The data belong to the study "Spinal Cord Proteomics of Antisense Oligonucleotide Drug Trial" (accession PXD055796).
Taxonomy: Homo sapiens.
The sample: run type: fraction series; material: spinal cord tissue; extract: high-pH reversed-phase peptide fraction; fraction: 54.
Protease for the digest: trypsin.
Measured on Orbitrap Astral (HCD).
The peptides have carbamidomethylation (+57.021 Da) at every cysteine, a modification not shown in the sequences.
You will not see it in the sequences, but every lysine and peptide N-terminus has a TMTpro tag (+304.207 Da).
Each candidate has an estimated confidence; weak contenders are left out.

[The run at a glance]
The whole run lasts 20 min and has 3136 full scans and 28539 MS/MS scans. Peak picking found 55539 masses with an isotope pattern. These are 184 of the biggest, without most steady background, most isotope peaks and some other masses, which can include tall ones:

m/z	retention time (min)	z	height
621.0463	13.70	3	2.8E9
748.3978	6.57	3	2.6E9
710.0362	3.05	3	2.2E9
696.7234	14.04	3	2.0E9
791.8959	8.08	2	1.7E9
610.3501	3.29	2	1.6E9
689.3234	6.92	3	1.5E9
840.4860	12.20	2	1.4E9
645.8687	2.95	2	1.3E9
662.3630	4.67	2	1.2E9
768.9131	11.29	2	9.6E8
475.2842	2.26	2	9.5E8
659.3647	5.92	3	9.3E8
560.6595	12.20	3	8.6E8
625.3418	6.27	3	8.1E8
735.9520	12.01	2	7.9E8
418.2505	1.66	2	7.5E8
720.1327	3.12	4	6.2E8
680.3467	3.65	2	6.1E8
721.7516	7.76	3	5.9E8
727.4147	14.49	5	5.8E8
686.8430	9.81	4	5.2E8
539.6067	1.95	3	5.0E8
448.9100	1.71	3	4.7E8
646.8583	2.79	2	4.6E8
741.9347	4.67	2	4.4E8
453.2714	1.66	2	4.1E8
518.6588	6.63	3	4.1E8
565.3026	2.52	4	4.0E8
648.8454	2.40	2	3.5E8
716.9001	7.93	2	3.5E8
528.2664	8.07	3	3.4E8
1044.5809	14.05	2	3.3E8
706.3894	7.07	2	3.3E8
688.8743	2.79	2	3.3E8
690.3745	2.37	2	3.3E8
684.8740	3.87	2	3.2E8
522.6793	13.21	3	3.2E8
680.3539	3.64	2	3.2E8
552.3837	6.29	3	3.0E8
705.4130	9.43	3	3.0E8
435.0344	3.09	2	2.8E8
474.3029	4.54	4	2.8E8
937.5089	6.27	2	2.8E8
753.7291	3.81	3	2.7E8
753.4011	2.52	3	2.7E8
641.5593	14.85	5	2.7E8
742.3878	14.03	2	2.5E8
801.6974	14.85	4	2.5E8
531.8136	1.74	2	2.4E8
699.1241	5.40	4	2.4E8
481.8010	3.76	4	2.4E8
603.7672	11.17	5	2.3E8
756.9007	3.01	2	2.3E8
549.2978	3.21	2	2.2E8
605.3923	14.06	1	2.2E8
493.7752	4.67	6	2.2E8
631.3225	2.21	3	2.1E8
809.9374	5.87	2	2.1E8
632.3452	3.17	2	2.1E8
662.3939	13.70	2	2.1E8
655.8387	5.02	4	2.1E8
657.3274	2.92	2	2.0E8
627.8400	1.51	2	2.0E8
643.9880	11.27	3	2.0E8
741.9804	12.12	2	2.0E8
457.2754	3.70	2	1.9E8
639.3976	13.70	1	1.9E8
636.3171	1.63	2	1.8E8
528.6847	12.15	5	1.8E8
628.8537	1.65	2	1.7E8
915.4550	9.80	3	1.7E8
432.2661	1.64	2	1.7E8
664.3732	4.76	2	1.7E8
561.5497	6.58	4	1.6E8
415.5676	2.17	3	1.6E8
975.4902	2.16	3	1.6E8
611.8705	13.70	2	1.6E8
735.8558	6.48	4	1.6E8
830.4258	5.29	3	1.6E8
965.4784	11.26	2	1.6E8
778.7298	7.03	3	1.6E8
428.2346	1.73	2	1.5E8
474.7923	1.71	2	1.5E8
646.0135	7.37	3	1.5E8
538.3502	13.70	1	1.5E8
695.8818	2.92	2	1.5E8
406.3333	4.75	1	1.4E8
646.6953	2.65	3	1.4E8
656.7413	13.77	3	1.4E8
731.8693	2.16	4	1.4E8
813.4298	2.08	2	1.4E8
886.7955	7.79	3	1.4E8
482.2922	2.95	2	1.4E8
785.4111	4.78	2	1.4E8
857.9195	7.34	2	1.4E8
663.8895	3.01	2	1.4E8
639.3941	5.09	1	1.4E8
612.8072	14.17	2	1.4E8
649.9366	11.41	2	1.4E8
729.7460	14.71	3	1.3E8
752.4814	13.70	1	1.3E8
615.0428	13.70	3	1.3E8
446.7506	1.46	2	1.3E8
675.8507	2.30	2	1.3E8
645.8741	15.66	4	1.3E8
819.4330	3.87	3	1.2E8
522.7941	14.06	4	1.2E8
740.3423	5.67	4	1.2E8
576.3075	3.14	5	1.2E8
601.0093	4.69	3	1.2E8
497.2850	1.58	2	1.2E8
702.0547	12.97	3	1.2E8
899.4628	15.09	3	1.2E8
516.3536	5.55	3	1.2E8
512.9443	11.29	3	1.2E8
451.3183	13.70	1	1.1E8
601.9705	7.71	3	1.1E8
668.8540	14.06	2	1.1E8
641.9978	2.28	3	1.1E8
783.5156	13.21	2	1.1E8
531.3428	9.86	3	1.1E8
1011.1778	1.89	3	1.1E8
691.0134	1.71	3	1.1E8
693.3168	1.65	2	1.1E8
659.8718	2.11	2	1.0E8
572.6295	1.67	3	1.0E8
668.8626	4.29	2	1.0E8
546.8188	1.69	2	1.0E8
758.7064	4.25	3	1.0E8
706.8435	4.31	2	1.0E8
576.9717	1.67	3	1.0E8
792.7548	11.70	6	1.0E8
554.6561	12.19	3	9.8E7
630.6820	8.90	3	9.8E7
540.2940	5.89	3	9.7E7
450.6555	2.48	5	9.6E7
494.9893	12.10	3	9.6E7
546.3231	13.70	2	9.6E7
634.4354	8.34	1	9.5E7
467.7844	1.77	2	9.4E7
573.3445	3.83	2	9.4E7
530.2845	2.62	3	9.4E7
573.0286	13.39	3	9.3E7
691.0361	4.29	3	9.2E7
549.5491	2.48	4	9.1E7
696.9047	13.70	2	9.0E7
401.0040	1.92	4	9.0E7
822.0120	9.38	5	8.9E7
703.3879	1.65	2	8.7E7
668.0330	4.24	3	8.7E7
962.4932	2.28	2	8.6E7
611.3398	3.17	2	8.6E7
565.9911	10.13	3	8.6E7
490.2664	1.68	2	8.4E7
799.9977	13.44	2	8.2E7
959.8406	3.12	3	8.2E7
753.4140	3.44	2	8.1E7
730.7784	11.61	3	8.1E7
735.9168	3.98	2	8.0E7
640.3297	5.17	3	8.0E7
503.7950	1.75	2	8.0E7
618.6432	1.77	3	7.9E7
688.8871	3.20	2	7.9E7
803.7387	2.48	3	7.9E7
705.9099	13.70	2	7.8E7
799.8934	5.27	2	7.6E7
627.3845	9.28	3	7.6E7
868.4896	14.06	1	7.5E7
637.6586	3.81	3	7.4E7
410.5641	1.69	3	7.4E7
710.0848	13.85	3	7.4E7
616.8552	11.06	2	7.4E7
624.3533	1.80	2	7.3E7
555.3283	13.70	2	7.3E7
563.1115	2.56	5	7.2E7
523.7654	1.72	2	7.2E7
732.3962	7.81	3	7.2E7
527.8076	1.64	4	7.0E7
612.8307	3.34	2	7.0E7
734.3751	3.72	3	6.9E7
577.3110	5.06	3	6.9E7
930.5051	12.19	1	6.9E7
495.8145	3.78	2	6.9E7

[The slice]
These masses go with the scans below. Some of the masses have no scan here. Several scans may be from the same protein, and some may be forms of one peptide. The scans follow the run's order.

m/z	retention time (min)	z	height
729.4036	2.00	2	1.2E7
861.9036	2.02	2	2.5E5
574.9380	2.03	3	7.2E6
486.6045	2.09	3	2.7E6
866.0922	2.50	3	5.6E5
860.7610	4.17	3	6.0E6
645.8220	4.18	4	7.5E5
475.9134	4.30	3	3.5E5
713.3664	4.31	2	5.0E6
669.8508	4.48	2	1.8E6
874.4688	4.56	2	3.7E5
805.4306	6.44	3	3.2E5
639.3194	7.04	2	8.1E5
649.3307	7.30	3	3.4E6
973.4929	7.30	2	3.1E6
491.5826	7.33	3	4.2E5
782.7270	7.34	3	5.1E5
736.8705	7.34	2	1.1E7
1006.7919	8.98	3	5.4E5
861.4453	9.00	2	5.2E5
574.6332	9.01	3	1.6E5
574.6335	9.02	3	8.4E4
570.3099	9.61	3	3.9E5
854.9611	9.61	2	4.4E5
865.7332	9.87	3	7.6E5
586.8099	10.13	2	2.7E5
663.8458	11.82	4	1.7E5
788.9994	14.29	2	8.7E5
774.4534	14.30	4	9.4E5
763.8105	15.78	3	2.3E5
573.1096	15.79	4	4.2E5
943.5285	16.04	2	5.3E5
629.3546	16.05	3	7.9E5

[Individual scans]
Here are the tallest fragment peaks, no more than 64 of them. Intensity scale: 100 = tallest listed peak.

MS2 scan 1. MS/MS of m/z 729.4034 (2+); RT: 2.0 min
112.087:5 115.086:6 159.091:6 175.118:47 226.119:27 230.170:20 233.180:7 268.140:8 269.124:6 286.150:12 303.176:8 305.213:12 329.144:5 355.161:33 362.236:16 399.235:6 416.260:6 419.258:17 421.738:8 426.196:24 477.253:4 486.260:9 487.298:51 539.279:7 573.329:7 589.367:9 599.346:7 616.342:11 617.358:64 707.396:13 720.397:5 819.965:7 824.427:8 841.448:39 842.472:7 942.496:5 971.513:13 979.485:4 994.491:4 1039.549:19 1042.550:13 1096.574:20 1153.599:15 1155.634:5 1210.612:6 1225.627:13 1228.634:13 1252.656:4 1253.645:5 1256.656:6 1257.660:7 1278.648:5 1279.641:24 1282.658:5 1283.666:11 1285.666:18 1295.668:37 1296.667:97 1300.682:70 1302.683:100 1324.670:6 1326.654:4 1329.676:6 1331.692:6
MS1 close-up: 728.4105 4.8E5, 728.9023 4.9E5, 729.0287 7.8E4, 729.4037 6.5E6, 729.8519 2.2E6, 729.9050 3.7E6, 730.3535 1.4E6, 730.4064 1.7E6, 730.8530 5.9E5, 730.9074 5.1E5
First choice: GGPTPQEAIQR - firm, 99%
Assigned peaks: 175.12 is y1, 303.18 is y2, 416.26 is y3, 487.30 is y4, 616.34 is y5, 841.45 is y7, 942.50 is y8, 1039.55 is y9, 1096.57 is y10, 362.24 is b1, 419.26 is b2, 617.36 is b4, 842.47 is b6, 971.51 is b7, 1042.55 is b8, 1155.63 is b9, 286.15 is y2-NH3, 399.24 is y3-NH3, 824.43 is y7-NH3, 599.35 is b4-H2O, 589.37 is a4, 720.40 is prec-H2O++, 329.14 is QEA internal, 355.16 is PQE internal, 426.20 is PQEA internal, 539.28 is PQEAI internal, 112.09 is immonium R-NH3, 305.21 is whole tag

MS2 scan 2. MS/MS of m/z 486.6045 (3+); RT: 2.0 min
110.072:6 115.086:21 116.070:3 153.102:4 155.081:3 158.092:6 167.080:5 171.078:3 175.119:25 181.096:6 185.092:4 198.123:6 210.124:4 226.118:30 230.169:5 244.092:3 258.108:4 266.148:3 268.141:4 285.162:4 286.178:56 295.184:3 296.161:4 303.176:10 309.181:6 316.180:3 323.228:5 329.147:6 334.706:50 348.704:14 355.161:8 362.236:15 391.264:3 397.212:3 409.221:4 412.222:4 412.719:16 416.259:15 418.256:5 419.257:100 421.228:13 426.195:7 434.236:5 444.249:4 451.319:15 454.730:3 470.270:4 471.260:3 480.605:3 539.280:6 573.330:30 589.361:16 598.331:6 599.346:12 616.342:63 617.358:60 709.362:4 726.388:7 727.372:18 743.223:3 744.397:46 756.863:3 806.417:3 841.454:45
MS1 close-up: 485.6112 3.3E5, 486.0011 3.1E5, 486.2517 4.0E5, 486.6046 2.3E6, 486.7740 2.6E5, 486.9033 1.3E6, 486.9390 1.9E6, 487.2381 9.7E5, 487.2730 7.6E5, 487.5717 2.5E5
Same neutral mass as scan 1, at another charge and at about the same time. Shared peaks include that scan's b1, b2, b4, y1, y2, y3, y5 and y7.
First choice: GGPTPQEAIQR - firm, 99%
Assigned peaks: 175.12 is y1, 303.18 is y2, 416.26 is y3, 616.34 is y5, 744.40 is y6, 841.45 is y7, 421.23 is y7++, 362.24 is b1, 419.26 is b2, 617.36 is b4, 158.09 is y1-NH3, 470.27 is y4-NH3, 598.33 is y5-H2O, 726.39 is y6-H2O, 727.37 is y6-NH3, 412.22 is y7-H2O++, 412.72 is y7-NH3++, 599.35 is b4-H2O, 391.26 is a2, 589.36 is a4, 480.61 is prec-H2O+++, 155.08 is GP internal, 198.12 is PQ-CO internal, 226.12 is PQ internal, 258.11 is QE internal, 296.16 is PTP internal, 329.15 is QEA internal, 355.16 is PQE internal, 426.20 is PQEA internal, 539.28 is PQEAI internal

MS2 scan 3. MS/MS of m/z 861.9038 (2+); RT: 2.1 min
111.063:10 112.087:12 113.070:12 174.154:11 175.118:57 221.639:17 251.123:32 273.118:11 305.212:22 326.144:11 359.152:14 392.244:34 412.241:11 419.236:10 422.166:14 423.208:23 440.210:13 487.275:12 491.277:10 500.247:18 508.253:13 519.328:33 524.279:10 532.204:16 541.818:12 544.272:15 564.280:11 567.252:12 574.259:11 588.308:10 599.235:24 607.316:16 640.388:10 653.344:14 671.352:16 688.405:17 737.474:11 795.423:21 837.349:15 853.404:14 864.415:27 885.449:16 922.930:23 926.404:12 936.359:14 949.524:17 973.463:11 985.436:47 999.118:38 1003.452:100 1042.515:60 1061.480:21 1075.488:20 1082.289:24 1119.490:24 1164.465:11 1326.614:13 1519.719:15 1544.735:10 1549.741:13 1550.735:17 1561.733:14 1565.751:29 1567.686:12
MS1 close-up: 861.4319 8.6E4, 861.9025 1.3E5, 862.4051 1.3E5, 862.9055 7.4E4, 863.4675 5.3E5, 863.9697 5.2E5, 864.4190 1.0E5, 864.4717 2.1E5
First choice: HYDGSYSTFGER - good, 90%
Assigned peaks: 175.12 is y1, 508.25 is y4, 1003.45 is y9, 864.42 is b5, 985.44 is y9-H2O, 853.40 is prec-NH3++, 112.09 is immonium R-NH3, 305.21 is whole tag

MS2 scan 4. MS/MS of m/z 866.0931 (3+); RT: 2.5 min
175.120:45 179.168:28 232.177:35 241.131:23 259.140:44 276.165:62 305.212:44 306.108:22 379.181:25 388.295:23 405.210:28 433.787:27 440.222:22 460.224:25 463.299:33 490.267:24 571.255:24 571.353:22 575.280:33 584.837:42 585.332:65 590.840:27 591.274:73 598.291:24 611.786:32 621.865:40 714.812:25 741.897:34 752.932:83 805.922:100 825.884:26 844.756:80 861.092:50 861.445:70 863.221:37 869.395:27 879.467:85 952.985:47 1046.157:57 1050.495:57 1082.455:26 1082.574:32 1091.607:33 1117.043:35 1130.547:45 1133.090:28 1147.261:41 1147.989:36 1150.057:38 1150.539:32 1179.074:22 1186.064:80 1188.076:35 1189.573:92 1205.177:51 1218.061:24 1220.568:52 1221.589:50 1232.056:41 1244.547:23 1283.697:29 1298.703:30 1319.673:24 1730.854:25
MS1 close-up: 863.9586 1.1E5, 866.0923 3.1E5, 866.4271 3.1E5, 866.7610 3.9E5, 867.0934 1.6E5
First choice: KESSETPDQFM(ox)TADETR - firm, 99%
Assigned peaks: 175.12 is y1, 276.17 is y2, 405.21 is y3, 591.27 is y5, 433.79 is b2++, 585.33 is b5++, 741.90 is b8++, 805.92 is b9++, 879.47 is b10++, 952.99 is b11++, 259.14 is y2-NH3, 305.21 is whole tag

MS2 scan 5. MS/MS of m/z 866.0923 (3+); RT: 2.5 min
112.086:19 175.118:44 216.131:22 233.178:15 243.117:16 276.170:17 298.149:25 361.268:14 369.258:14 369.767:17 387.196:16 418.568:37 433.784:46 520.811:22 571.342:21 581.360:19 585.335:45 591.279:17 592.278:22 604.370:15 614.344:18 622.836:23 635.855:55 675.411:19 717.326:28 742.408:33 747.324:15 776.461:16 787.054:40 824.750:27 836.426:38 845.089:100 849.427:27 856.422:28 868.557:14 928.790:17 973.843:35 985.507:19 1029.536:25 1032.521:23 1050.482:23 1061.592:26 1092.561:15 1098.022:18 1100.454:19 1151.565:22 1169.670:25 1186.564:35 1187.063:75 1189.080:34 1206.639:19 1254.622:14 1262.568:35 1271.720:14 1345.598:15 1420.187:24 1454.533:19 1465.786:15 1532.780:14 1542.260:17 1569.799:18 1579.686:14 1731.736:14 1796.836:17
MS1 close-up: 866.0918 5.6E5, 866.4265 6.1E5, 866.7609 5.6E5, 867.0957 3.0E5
Same precursor as scan 4 and at about the same time. The peaks in common include that scan's b2++, b5++, y1, y2 and y5.
First choice: KESSETPDQFM(ox)TADETR - good, 85%; else KESSETP(ox)DQFMTADETR - speculative, 15%
These differ only in where the modification sits.
Assigned peaks, taking the likeliest candidate: 175.12 is y1, 276.17 is y2, 591.28 is y5, 369.26 is b1++, 433.78 is b2++, 520.81 is b4++, 1169.67 is b5, 585.34 is b5++, 635.86 is b6++, 387.20 is y3-H2O, 1050.48 is y9-CH4SO, 1262.57 is y11-CH4SO, 1579.69 is y14-CH4SO, 1465.79 is b8-NH3, 112.09 is immonium R-NH3

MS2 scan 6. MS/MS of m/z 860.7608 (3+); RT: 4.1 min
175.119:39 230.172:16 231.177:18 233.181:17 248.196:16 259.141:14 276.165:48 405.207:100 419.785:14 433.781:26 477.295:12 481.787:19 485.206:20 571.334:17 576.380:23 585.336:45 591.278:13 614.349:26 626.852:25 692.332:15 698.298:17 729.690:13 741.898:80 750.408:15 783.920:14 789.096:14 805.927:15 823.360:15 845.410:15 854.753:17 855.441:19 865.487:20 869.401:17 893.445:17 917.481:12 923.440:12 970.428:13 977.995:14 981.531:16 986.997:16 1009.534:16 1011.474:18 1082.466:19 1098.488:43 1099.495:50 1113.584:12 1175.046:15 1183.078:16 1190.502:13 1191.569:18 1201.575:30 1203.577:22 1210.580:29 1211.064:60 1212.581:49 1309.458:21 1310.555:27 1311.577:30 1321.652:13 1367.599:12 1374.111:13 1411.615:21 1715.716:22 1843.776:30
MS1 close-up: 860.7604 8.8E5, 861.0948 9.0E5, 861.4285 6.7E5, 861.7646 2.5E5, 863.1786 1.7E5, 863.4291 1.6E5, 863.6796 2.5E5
Relative to scan 5, this peptide measures about 15.99 Da lighter. Shared peaks include scan 5's b2++, b5++, y1, y2 and y5.
First choice: KESSETPDQFMTADETR - firm, 99%
Assigned peaks: 175.12 is y1, 276.17 is y2, 405.21 is y3, 591.28 is y5, 692.33 is y6, 823.36 is y7, 970.43 is y8, 1098.49 is y9, 1310.56 is y11, 1411.62 is y12, 1843.78 is y16, 433.78 is b2++, 477.30 is b3++, 585.34 is b5++, 741.90 is b8++, 805.93 is b9++, 1203.58 is b16++, 259.14 is y2-NH3, 626.85 is b6-H2O++, 987.00 is b12-NH3++, 854.75 is prec-H2O+++, 1099.50 is y9 isotope

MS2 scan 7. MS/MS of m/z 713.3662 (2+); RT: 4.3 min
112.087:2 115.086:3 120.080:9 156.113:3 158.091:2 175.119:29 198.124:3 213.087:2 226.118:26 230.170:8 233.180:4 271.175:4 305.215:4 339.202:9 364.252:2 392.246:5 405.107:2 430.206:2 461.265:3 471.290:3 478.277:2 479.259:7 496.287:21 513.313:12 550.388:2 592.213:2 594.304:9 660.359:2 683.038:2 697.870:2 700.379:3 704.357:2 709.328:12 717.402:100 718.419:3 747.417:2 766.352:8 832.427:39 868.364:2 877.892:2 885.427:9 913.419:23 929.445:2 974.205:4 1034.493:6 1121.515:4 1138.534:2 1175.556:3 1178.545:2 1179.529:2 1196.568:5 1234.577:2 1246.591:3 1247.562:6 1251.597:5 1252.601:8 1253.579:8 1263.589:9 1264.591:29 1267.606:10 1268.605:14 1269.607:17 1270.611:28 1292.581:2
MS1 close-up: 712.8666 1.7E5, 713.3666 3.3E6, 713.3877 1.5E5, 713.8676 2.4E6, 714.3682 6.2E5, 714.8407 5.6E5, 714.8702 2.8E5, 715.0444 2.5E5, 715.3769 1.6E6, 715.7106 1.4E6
First choice: SSDDGFPQIR - firm, 99%
Assigned peaks: 175.12 is y1, 513.31 is y4, 717.40 is y6, 832.43 is y7, 1034.49 is y9, 392.25 is b1, 594.30 is b3, 709.33 is b4, 766.35 is b5, 913.42 is b6, 1138.53 is b8, 158.09 is y1-NH3, 271.18 is y2-NH3, 496.29 is y4-NH3, 700.38 is y6-NH3, 929.45 is y8-H2O, 461.27 is b2-H2O, 1234.58 is b9-NH3, 364.25 is a1, 885.43 is a6, 704.36 is prec-H2O++, 198.12 is PQ-CO internal, 226.12 is PQ internal, 339.20 is PQI internal, 430.21 is GFPQ internal, 112.09 is immonium R-NH3, 120.08 is immonium F, 305.22 is whole tag

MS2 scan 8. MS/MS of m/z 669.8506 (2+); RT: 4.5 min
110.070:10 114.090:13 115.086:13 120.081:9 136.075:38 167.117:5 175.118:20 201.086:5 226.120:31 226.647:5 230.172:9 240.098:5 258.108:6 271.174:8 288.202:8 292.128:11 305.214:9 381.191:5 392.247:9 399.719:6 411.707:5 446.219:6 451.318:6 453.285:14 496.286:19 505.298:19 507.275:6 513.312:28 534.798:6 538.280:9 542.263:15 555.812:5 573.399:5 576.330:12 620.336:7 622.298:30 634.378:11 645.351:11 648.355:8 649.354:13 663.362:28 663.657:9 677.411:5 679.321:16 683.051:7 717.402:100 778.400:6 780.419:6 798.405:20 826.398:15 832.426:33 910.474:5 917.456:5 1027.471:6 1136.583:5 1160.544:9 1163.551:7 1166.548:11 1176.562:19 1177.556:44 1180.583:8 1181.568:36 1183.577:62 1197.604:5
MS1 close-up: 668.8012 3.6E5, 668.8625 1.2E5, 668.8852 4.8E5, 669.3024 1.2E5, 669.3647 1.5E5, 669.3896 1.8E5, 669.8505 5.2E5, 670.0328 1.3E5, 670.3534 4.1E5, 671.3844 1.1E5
Against scan 7, this peptide measures about 87.03 Da lighter. The peaks in common include scan 7's b1, y1, y4, y6 and y7. Shifted by that mass: that scan's b3 to 507.28 (b2 here), b4 to 622.30 (b3 here), b5 to 679.32 (b4 here).
First choice: SDDGFPQIR - firm, 99%
Assigned peaks: 175.12 is y1, 288.20 is y2, 513.31 is y4, 717.40 is y6, 832.43 is y7, 392.25 is b1, 507.28 is b2, 622.30 is b3, 679.32 is b4, 271.17 is y2-NH3, 496.29 is y4-NH3, 120.08 is immonium F, 305.21 is whole tag

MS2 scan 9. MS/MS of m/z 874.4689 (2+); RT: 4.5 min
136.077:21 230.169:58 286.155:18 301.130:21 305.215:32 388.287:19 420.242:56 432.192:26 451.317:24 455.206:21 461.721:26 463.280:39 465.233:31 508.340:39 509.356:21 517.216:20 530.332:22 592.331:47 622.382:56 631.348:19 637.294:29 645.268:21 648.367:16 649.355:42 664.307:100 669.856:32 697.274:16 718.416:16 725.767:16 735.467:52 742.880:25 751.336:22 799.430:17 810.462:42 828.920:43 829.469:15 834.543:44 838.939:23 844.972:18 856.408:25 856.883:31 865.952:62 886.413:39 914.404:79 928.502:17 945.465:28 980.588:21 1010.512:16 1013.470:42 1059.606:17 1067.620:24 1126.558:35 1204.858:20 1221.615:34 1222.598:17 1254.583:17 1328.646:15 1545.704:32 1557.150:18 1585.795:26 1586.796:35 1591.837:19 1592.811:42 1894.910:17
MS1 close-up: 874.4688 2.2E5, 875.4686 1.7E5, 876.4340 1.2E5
First choice: DEDSYVINGK - firm, 99%
Assigned peaks: 451.32 is y1, 508.34 is y2, 622.38 is y3, 735.47 is y4, 834.54 is y5, 420.24 is b1, 664.31 is b3, 751.34 is b4, 914.40 is b5, 1013.47 is b6, 1126.56 is b7, 980.59 is y6-NH3, 1067.62 is y7-NH3, 1222.60 is b8-H2O, 886.41 is a5, 865.95 is prec-NH3++, 136.08 is immonium Y, 305.22 is whole tag

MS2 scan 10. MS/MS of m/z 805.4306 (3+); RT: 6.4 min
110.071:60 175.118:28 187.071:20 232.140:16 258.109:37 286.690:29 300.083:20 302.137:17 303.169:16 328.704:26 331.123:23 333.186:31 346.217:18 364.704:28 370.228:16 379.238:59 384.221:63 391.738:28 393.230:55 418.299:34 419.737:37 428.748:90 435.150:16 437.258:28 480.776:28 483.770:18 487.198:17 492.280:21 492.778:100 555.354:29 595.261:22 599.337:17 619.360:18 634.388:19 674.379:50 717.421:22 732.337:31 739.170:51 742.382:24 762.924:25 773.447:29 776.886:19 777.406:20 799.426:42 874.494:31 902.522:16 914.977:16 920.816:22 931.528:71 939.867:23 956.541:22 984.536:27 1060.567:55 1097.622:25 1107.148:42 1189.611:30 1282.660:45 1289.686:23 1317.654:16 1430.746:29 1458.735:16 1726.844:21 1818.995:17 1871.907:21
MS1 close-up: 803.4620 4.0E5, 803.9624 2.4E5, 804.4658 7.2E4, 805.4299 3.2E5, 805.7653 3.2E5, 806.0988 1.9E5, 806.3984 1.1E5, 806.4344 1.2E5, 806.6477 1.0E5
First choice: LHTEAQIQEEGTVVELTGR - firm, 99%
Assigned peaks: 175.12 is y1, 232.14 is y2, 333.19 is y3, 674.38 is y6, 773.45 is y7, 874.49 is y8, 931.53 is y9, 1060.57 is y10, 1189.61 is y11, 1317.65 is y12, 1430.75 is y13, 418.30 is b1, 555.35 is b2, 328.70 is b3++, 393.23 is b4++, 428.75 is b5++, 984.54 is b6, 492.78 is b6++, 1097.62 is b7, 742.38 is b10++, 384.22 is b4-H2O++, 419.74 is b5-H2O++, 483.77 is b6-H2O++, 956.54 is a6, 799.43 is prec-H2O+++, 187.07 is EG internal, 258.11 is QE internal, 110.07 is immonium H

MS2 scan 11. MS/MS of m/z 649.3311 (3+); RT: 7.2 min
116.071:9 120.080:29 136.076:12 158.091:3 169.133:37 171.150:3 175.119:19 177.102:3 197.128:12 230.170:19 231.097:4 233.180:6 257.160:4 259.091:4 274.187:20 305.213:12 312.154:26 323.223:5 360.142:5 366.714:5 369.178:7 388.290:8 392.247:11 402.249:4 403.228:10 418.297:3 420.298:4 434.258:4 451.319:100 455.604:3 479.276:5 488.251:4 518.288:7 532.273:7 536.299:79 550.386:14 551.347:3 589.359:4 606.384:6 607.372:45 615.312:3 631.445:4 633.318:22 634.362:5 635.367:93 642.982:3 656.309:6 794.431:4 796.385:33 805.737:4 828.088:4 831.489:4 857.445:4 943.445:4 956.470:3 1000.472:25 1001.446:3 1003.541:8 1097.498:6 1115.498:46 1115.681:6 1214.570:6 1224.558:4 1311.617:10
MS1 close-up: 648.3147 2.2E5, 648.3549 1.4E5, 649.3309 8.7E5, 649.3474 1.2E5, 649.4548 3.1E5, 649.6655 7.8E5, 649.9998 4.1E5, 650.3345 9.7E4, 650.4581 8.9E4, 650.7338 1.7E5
First choice: SSGVPVDGFYTEEVR - firm, 99%
Assigned peaks: 175.12 is y1, 274.19 is y2, 403.23 is y3, 532.27 is y4, 633.32 is y5, 796.39 is y6, 943.45 is y7, 1000.47 is y8, 1115.50 is y9, 1214.57 is y10, 1311.62 is y11, 656.31 is y11++, 392.25 is b1, 479.28 is b2, 536.30 is b3, 635.37 is b4, 831.49 is b6, 1003.54 is b8, 158.09 is y1-NH3, 257.16 is y2-NH3, 615.31 is y5-H2O, 1097.50 is y9-H2O, 518.29 is b3-H2O, 607.37 is a4, 169.13 is VP-CO internal, 197.13 is VP internal, 231.10 is TE internal, 259.09 is EE internal, 312.15 is PVD internal, 360.14 is TEE internal, 369.18 is PVDG internal, 120.08 is immonium F, 136.08 is immonium Y, 305.21 is whole tag

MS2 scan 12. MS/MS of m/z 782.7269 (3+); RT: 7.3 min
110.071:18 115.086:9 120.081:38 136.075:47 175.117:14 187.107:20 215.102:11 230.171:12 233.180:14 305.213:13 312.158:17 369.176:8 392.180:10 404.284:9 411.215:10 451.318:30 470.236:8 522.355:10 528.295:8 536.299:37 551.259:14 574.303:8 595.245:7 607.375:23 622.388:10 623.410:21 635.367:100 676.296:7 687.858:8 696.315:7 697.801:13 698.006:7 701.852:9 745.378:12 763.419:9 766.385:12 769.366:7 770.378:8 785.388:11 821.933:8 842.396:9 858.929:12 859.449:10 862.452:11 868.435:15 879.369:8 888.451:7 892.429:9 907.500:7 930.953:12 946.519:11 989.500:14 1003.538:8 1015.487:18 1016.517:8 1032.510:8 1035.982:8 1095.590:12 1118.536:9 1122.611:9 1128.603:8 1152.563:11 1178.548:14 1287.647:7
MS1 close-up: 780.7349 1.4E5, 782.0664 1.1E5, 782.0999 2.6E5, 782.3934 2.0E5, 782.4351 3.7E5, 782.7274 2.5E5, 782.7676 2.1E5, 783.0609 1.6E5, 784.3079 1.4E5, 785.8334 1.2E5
First choice: SSGVPVDGFYTEEVRQ(deam)GGR at M+1 - tentative, 50%
Assigned peaks: 175.12 is y1, 574.30 is y5, 1032.51 is y9, 536.30 is b3, 635.37 is b4, 946.52 is b7, 1003.54 is b8, 785.39 is y7-NH3, 1015.49 is y9-NH3, 1178.55 is y10-NH3, 607.38 is a4, 369.18 is PVDG internal, 120.08 is immonium F, 136.08 is immonium Y, 305.21 is whole tag

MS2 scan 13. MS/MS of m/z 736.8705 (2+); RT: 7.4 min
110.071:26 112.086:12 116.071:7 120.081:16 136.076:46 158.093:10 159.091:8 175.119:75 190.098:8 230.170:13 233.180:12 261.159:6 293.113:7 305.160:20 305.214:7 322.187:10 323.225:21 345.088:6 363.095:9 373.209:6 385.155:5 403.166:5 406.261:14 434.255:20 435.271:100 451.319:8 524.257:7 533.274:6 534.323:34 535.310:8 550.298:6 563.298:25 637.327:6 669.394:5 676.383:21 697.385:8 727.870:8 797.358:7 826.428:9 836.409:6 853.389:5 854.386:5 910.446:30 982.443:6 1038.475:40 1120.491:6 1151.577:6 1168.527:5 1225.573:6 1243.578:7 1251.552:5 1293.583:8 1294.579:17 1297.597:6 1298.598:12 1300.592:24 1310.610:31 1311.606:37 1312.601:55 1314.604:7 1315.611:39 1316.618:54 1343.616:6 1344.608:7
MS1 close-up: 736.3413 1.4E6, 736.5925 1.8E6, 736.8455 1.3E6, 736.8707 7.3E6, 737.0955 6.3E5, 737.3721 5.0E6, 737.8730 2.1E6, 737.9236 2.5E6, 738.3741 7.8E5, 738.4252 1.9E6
First choice: EELCSDLFR - firm, 99%
Assigned peaks: 175.12 is y1, 322.19 is y2, 435.27 is y3, 550.30 is y4, 637.33 is y5, 797.36 is y6, 910.45 is y7, 434.26 is b1, 563.30 is b2, 676.38 is b3, 836.41 is b4, 1038.48 is b6, 158.09 is y1-NH3, 305.16 is y2-NH3, 533.27 is y4-NH3, 406.26 is a1, 535.31 is a2, 727.87 is prec-H2O++, 261.16 is LF internal, 345.09 is CSD-H2O internal, 363.10 is CSD internal, 385.16 is ELC-H2O internal, 403.17 is ELC internal, 112.09 is immonium R-NH3, 120.08 is immonium F, 305.21 is whole tag

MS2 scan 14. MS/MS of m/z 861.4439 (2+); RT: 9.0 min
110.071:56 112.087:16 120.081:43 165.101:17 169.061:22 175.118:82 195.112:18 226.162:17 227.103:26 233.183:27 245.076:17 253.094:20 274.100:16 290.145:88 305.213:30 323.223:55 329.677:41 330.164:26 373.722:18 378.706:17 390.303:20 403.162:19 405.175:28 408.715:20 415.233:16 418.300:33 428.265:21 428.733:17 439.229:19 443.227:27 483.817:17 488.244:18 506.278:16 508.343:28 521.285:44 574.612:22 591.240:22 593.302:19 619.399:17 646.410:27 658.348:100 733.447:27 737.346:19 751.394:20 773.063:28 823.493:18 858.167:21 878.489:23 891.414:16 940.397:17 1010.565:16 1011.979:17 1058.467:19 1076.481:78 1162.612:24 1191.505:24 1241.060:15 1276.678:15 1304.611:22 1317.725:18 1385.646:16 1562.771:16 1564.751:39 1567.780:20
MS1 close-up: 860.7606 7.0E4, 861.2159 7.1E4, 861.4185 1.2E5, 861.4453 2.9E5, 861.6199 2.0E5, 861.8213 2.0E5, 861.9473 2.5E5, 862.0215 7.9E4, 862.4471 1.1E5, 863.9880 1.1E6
First choice: ILDSVGIEADDDR - firm, 99%
Assigned peaks: 175.12 is y1, 290.15 is y2, 405.18 is y3, 591.24 is y5, 1076.48 is y10, 1191.51 is y11, 1304.61 is y12, 418.30 is b1, 646.41 is b3, 733.45 is b4, 1317.73 is b10, 1058.47 is y10-H2O, 390.30 is a1, 112.09 is immonium R-NH3, 305.21 is whole tag

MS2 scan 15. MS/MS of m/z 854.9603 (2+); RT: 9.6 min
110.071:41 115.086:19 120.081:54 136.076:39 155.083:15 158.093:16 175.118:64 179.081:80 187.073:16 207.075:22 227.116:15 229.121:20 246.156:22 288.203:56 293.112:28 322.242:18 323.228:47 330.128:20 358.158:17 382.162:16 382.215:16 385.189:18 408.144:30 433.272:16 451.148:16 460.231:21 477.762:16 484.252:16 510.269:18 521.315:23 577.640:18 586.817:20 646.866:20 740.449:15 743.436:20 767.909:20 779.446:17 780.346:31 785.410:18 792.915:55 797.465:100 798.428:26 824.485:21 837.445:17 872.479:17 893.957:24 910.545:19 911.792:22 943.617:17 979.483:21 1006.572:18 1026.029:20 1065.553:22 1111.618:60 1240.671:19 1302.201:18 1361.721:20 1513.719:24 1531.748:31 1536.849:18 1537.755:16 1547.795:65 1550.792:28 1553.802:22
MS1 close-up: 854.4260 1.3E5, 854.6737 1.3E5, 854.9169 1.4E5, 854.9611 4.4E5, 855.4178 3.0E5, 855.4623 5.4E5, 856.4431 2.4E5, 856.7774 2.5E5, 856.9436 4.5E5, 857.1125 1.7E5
First choice: QQFEEVVQELR - firm, 99%
Assigned peaks: 175.12 is y1, 288.20 is y2, 743.44 is y6, 872.48 is y7, 433.27 is b1, 837.45 is b4, 1065.55 is b6, 158.09 is y1-NH3, 120.08 is immonium F

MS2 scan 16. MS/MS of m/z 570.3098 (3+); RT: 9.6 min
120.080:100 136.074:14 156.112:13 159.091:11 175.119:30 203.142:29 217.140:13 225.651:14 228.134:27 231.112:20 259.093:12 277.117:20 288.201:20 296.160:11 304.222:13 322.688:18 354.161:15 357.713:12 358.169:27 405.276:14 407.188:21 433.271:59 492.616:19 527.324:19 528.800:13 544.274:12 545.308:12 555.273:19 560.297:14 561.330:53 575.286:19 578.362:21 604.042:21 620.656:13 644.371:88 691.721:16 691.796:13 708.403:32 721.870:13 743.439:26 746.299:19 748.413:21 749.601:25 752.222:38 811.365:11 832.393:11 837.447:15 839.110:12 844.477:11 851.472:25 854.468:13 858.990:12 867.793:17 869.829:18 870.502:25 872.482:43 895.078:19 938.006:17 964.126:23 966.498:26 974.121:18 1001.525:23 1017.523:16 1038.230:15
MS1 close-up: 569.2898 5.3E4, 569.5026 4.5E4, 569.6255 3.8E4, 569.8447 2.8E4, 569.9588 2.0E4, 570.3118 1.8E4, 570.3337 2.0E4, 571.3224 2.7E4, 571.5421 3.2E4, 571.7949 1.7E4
The same neutral mass as scan 15, in a different charge state and at about the same time. The peaks in common include that scan's b1, b4, y1, y2, y6 and y7.
First choice: QQFEEVVQELR - firm, 99%
Assigned peaks: 175.12 is y1, 288.20 is y2, 545.31 is y4, 644.37 is y5, 322.69 is y5++, 743.44 is y6, 872.48 is y7, 1001.53 is y8, 433.27 is b1, 561.33 is b2, 708.40 is b3, 837.45 is b4, 966.50 is b5, 854.47 is y7-H2O, 405.28 is a1, 228.13 is VQ internal, 259.09 is EE internal, 277.12 is FE internal, 120.08 is immonium F

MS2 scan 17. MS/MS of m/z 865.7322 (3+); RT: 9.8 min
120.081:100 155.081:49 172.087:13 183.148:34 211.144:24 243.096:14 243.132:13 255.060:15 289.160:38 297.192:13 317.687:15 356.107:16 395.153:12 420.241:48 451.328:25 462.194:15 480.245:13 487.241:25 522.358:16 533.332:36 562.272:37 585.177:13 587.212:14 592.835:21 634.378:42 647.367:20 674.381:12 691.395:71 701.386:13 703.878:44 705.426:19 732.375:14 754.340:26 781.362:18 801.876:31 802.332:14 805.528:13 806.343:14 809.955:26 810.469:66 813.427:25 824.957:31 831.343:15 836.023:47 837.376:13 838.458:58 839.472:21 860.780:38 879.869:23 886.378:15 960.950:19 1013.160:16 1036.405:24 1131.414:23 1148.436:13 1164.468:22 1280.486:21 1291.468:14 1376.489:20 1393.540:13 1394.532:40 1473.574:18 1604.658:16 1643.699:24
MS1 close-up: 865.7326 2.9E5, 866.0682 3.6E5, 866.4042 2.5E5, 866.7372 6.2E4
First choice: DLTGFPGPLNDQDN(deam)EDCINR - good, 95%
Assigned peaks: 289.16 is y2, 562.27 is y4, 806.34 is y6, 1036.41 is y8, 1164.47 is y9, 1393.54 is y11, 802.33 is y13++, 420.24 is b1, 533.33 is b2, 634.38 is b3, 691.40 is b4, 838.46 is b5, 1376.49 is y11-NH3, 810.47 is a5, 120.08 is immonium F

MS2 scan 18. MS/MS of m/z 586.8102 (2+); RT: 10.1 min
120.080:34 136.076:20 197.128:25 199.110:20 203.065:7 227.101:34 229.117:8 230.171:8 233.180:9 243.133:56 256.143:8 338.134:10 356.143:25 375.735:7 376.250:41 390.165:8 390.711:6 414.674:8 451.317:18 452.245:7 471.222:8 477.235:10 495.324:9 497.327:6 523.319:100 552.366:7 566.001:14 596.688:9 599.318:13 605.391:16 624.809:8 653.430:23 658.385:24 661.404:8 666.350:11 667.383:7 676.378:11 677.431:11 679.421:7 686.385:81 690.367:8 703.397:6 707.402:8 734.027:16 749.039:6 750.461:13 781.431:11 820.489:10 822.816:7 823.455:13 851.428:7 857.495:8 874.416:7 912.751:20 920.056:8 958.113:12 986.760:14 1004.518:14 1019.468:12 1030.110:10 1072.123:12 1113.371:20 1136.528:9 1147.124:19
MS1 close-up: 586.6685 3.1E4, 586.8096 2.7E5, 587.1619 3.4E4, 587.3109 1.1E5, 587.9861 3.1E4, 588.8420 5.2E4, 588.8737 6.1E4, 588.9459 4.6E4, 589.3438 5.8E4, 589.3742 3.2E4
First choice: AFYPEEI - speculative, 25%
Assigned peaks: 376.25 is b1, 523.32 is b2, 686.39 is b3, 243.13 is y2-H2O, 495.32 is a2, 658.39 is a3, 338.13 is PEE-H2O internal, 356.14 is PEE internal, 390.17 is YPE internal, 120.08 is immonium F, 136.08 is immonium Y

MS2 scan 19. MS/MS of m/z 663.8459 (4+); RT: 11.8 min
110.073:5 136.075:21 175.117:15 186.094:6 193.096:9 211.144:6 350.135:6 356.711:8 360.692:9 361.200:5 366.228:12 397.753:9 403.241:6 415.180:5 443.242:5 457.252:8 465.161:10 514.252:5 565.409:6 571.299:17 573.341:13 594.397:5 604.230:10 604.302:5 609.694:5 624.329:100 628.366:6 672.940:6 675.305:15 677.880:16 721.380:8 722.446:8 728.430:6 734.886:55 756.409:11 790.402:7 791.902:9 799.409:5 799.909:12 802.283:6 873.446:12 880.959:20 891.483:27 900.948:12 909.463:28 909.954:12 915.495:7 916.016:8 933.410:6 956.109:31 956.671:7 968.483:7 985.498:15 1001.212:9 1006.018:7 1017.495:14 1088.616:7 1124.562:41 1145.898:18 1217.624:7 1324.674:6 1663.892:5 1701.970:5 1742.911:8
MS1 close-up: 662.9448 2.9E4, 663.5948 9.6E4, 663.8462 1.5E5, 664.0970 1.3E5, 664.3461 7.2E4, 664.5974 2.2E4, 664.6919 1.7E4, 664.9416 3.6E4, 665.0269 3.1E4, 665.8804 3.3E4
First choice: FGDPLGYEDVIPEADREGVIR at M+1 - firm, 99%
Assigned peaks: 175.12 is y1, 573.34 is y5, 915.50 is y8, 571.30 is y10++, 734.89 is y13++, 799.41 is y14++, 909.46 is y16++, 624.33 is b3, 721.38 is b4, 891.48 is b6, 356.71 is y6-NH3++, 514.25 is y9-NH3++, 1124.56 is y10-NH3, 790.40 is y14-H2O++, 900.95 is y16-NH3++, 1006.02 is y18-NH3++, 211.14 is PL internal, 350.14 is GYE internal, 465.16 is GYED internal, 136.08 is immonium Y, 799.91 is y14++ isotope

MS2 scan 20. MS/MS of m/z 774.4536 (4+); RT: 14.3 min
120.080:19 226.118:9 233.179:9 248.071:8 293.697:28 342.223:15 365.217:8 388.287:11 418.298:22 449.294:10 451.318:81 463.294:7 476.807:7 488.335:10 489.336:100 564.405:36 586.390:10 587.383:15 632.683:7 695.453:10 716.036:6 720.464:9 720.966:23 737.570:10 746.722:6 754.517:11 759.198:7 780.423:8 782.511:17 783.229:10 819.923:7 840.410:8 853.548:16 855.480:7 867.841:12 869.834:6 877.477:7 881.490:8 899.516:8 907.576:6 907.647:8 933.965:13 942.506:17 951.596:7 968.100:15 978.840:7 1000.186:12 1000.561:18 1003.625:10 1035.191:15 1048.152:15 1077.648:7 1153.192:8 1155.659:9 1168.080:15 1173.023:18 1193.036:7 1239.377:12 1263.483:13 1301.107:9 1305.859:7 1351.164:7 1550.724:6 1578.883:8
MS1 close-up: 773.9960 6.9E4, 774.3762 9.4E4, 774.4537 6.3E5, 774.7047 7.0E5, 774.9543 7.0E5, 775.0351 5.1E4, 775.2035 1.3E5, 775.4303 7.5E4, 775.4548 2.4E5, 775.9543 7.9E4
First choice: LAPPVAPGKPQLDLFSCMLK - firm, 99%
Assigned peaks: 451.32 is y1, 564.41 is y2, 695.45 is y3, 855.48 is y4, 942.51 is y5, 418.30 is b1, 489.34 is b2, 586.39 is b3, 782.51 is b5, 853.55 is b6, 720.46 is b9++, 1003.63 is b14++, 819.92 is y11-NH3++, 754.52 is a5, 226.12 is PQ internal, 248.07 is SC internal, 365.22 is APPV internal, 587.38 is PGK internal, 120.08 is immonium F

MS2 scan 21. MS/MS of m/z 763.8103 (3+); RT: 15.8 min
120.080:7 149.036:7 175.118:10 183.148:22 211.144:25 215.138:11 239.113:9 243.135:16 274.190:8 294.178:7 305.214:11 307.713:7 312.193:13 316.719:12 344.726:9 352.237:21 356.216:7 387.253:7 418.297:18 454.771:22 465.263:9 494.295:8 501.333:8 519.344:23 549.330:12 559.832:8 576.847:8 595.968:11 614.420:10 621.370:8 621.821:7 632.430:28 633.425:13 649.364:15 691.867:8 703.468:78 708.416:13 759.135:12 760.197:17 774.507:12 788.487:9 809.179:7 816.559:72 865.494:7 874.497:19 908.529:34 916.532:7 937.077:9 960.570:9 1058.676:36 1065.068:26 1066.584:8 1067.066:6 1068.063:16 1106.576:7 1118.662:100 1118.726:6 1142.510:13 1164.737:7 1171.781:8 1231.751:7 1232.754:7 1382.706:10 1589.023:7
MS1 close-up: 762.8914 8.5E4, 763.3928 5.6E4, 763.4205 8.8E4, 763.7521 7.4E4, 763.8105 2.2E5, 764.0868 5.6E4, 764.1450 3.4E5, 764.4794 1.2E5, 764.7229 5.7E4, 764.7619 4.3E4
First choice: ITIALLEIPLTVTHPVVR - firm, 99%
Assigned peaks: 175.12 is y1, 274.19 is y2, 708.42 is y6, 908.53 is y8, 454.77 is y8++, 1118.66 is y10, 559.83 is y10++, 1231.75 is y11, 418.30 is b1, 519.34 is b2, 632.43 is b3, 703.47 is b4, 816.56 is b5, 1058.68 is b7, 1171.78 is b8, 501.33 is b2-H2O, 614.42 is b3-H2O, 183.15 is IP-CO internal, 211.14 is IP internal, 215.14 is TI internal, 239.11 is TH internal, 243.14 is LE internal, 294.18 is PLT-H2O internal, 312.19 is PLT internal, 356.22 is LLE internal, 649.36 is PLTVTH internal, 305.21 is whole tag, 1232.75 is y11 isotope

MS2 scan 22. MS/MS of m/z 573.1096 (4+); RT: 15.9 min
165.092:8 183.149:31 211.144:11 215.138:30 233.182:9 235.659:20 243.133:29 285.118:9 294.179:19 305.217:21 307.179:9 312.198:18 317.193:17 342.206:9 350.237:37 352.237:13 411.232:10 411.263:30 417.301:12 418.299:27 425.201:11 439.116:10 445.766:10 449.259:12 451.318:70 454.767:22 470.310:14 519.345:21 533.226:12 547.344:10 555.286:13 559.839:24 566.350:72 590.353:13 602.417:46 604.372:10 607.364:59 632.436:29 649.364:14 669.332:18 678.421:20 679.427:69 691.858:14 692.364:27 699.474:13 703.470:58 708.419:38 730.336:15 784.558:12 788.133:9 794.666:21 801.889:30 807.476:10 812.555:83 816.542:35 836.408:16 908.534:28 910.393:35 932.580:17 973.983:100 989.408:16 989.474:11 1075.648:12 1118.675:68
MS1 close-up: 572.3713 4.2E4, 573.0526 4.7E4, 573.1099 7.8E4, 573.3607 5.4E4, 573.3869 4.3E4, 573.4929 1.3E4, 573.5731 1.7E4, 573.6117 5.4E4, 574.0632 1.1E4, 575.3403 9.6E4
The same neutral mass as scan 21, in a different charge state and at about the same time. The peaks in common include that scan's b3, b4, b5, y6, y8, y8++, y10 and y10++.
First choice: ITIALLEIPLTVTHPVVR - firm, 99%
Assigned peaks: 470.31 is y4, 235.66 is y4++, 607.36 is y5, 708.42 is y6, 807.48 is y7, 908.53 is y8, 454.77 is y8++, 1118.68 is y10, 559.84 is y10++, 411.26 is y11+++, 418.30 is b1, 519.35 is b2, 632.44 is b3, 703.47 is b4, 816.54 is b5, 590.35 is y5-NH3, 445.77 is y8-H2O++, 649.36 is PLTVTH internal, 305.22 is whole tag

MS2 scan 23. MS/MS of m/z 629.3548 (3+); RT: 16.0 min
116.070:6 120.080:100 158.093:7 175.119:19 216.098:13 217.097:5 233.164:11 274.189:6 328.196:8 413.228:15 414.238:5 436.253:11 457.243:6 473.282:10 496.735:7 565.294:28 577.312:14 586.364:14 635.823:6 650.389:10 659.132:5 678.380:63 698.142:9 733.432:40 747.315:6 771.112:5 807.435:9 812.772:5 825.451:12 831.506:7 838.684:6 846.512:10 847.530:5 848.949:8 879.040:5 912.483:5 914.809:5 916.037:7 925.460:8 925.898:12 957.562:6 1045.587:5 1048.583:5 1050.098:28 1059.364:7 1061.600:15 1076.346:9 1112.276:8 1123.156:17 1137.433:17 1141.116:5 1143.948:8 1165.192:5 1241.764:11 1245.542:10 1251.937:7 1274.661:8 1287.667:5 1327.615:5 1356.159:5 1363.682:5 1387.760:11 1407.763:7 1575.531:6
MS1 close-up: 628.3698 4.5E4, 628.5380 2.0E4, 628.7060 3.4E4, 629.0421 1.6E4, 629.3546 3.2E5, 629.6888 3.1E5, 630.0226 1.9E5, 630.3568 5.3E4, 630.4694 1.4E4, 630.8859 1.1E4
First choice: MELFSQLFIQAVR - firm, 99%
Assigned peaks: 175.12 is y1, 274.19 is y2, 473.28 is y4, 586.36 is y5, 733.43 is y6, 846.51 is y7, 1061.60 is y9, 436.25 is b1, 565.29 is b2, 678.38 is b3, 825.45 is b4, 912.48 is b5, 158.09 is y1-NH3, 328.20 is y3-NH3, 957.56 is y8-NH3, 807.44 is b4-H2O, 650.39 is a3, 216.10 is SQ internal, 120.08 is immonium F

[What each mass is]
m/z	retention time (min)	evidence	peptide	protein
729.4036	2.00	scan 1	GGPTPQEAIQR	CHMP4B
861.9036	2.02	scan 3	HYDGSYSTFGER	A2M
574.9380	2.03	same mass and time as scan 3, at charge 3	HYDGSYSTFGER	A2M
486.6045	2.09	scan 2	GGPTPQEAIQR	CHMP4B
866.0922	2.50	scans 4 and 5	KESSETPDQFM(ox)TADETR	CD44
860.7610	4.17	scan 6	KESSETPDQFMTADETR	CD44
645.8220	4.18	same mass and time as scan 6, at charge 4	KESSETPDQFMTADETR	CD44
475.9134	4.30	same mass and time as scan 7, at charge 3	SSDDGFPQIR	SIAE
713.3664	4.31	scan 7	SSDDGFPQIR	SIAE
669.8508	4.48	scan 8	SDDGFPQIR	SIAE
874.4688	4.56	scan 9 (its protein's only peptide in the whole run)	DEDSYVINGK	ACAD11 (rests on one peptide)
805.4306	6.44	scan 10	LHTEAQIQEEGTVVELTGR	A2M
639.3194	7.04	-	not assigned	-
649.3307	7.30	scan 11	SSGVPVDGFYTEEVR	NTPCR
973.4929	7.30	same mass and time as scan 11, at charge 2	SSGVPVDGFYTEEVR	NTPCR
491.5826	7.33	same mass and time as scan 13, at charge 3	EELCSDLFR	HSPA1A (or a close relative)
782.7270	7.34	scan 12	SSGVPVDGFYTEEVRQ(deam)GGR at M+1 (uncertain)	NTPCR, if the peptide is right
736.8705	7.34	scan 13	EELCSDLFR	HSPA1A (or a close relative)
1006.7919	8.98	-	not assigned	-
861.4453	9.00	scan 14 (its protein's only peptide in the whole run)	ILDSVGIEADDDR	RPLP2 (rests on one peptide)
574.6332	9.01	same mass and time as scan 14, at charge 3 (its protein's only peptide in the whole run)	ILDSVGIEADDDR	RPLP2 (rests on one peptide)
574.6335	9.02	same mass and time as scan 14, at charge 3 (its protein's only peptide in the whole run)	ILDSVGIEADDDR	RPLP2 (rests on one peptide)
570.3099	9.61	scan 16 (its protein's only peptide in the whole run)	QQFEEVVQELR	PLEKHD1 (rests on one peptide)
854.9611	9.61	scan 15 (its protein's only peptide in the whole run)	QQFEEVVQELR	PLEKHD1 (rests on one peptide)
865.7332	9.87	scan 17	DLTGFPGPLNDQDN(deam)EDCINR	A2M
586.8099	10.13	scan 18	AFYPEEI (only a guess)	HSPA1A (or a close relative), if the peptide is right
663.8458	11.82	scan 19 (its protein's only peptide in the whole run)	FGDPLGYEDVIPEADREGVIR at M+1	ITGAM (rests on one peptide)
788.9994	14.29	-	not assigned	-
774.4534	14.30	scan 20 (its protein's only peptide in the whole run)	LAPPVAPGKPQLDLFSCMLK	BRINP1 (rests on one peptide)
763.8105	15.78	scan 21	ITIALLEIPLTVTHPVVR	A2M
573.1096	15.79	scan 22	ITIALLEIPLTVTHPVVR	A2M
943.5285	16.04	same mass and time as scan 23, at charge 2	MELFSQLFIQAVR	NTPCR
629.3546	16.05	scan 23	MELFSQLFIQAVR	NTPCR

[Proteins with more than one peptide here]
- Scans 3, 10, 17, 21 and 22: 4 peptides of Alpha-2-macroglobulin (A2M, P01023). These scans cover residues 320-338, 626-645, 1020-1031 and 1105-1122 of its 1474 residues.
- Scans 7 and 8: 2 peptides of Sialate O-acetylesterase (SIAE, Q9HAT2). These scans cover residues 331-340 of its 523 residues.
- Scans 11 and 23: 2 peptides of Cancer-related nucleoside-triphosphatase (NTPCR, Q9BSD7). These scans cover residues 28-42 and 118-130 of its 190 residues. Scan 12 may belong here too.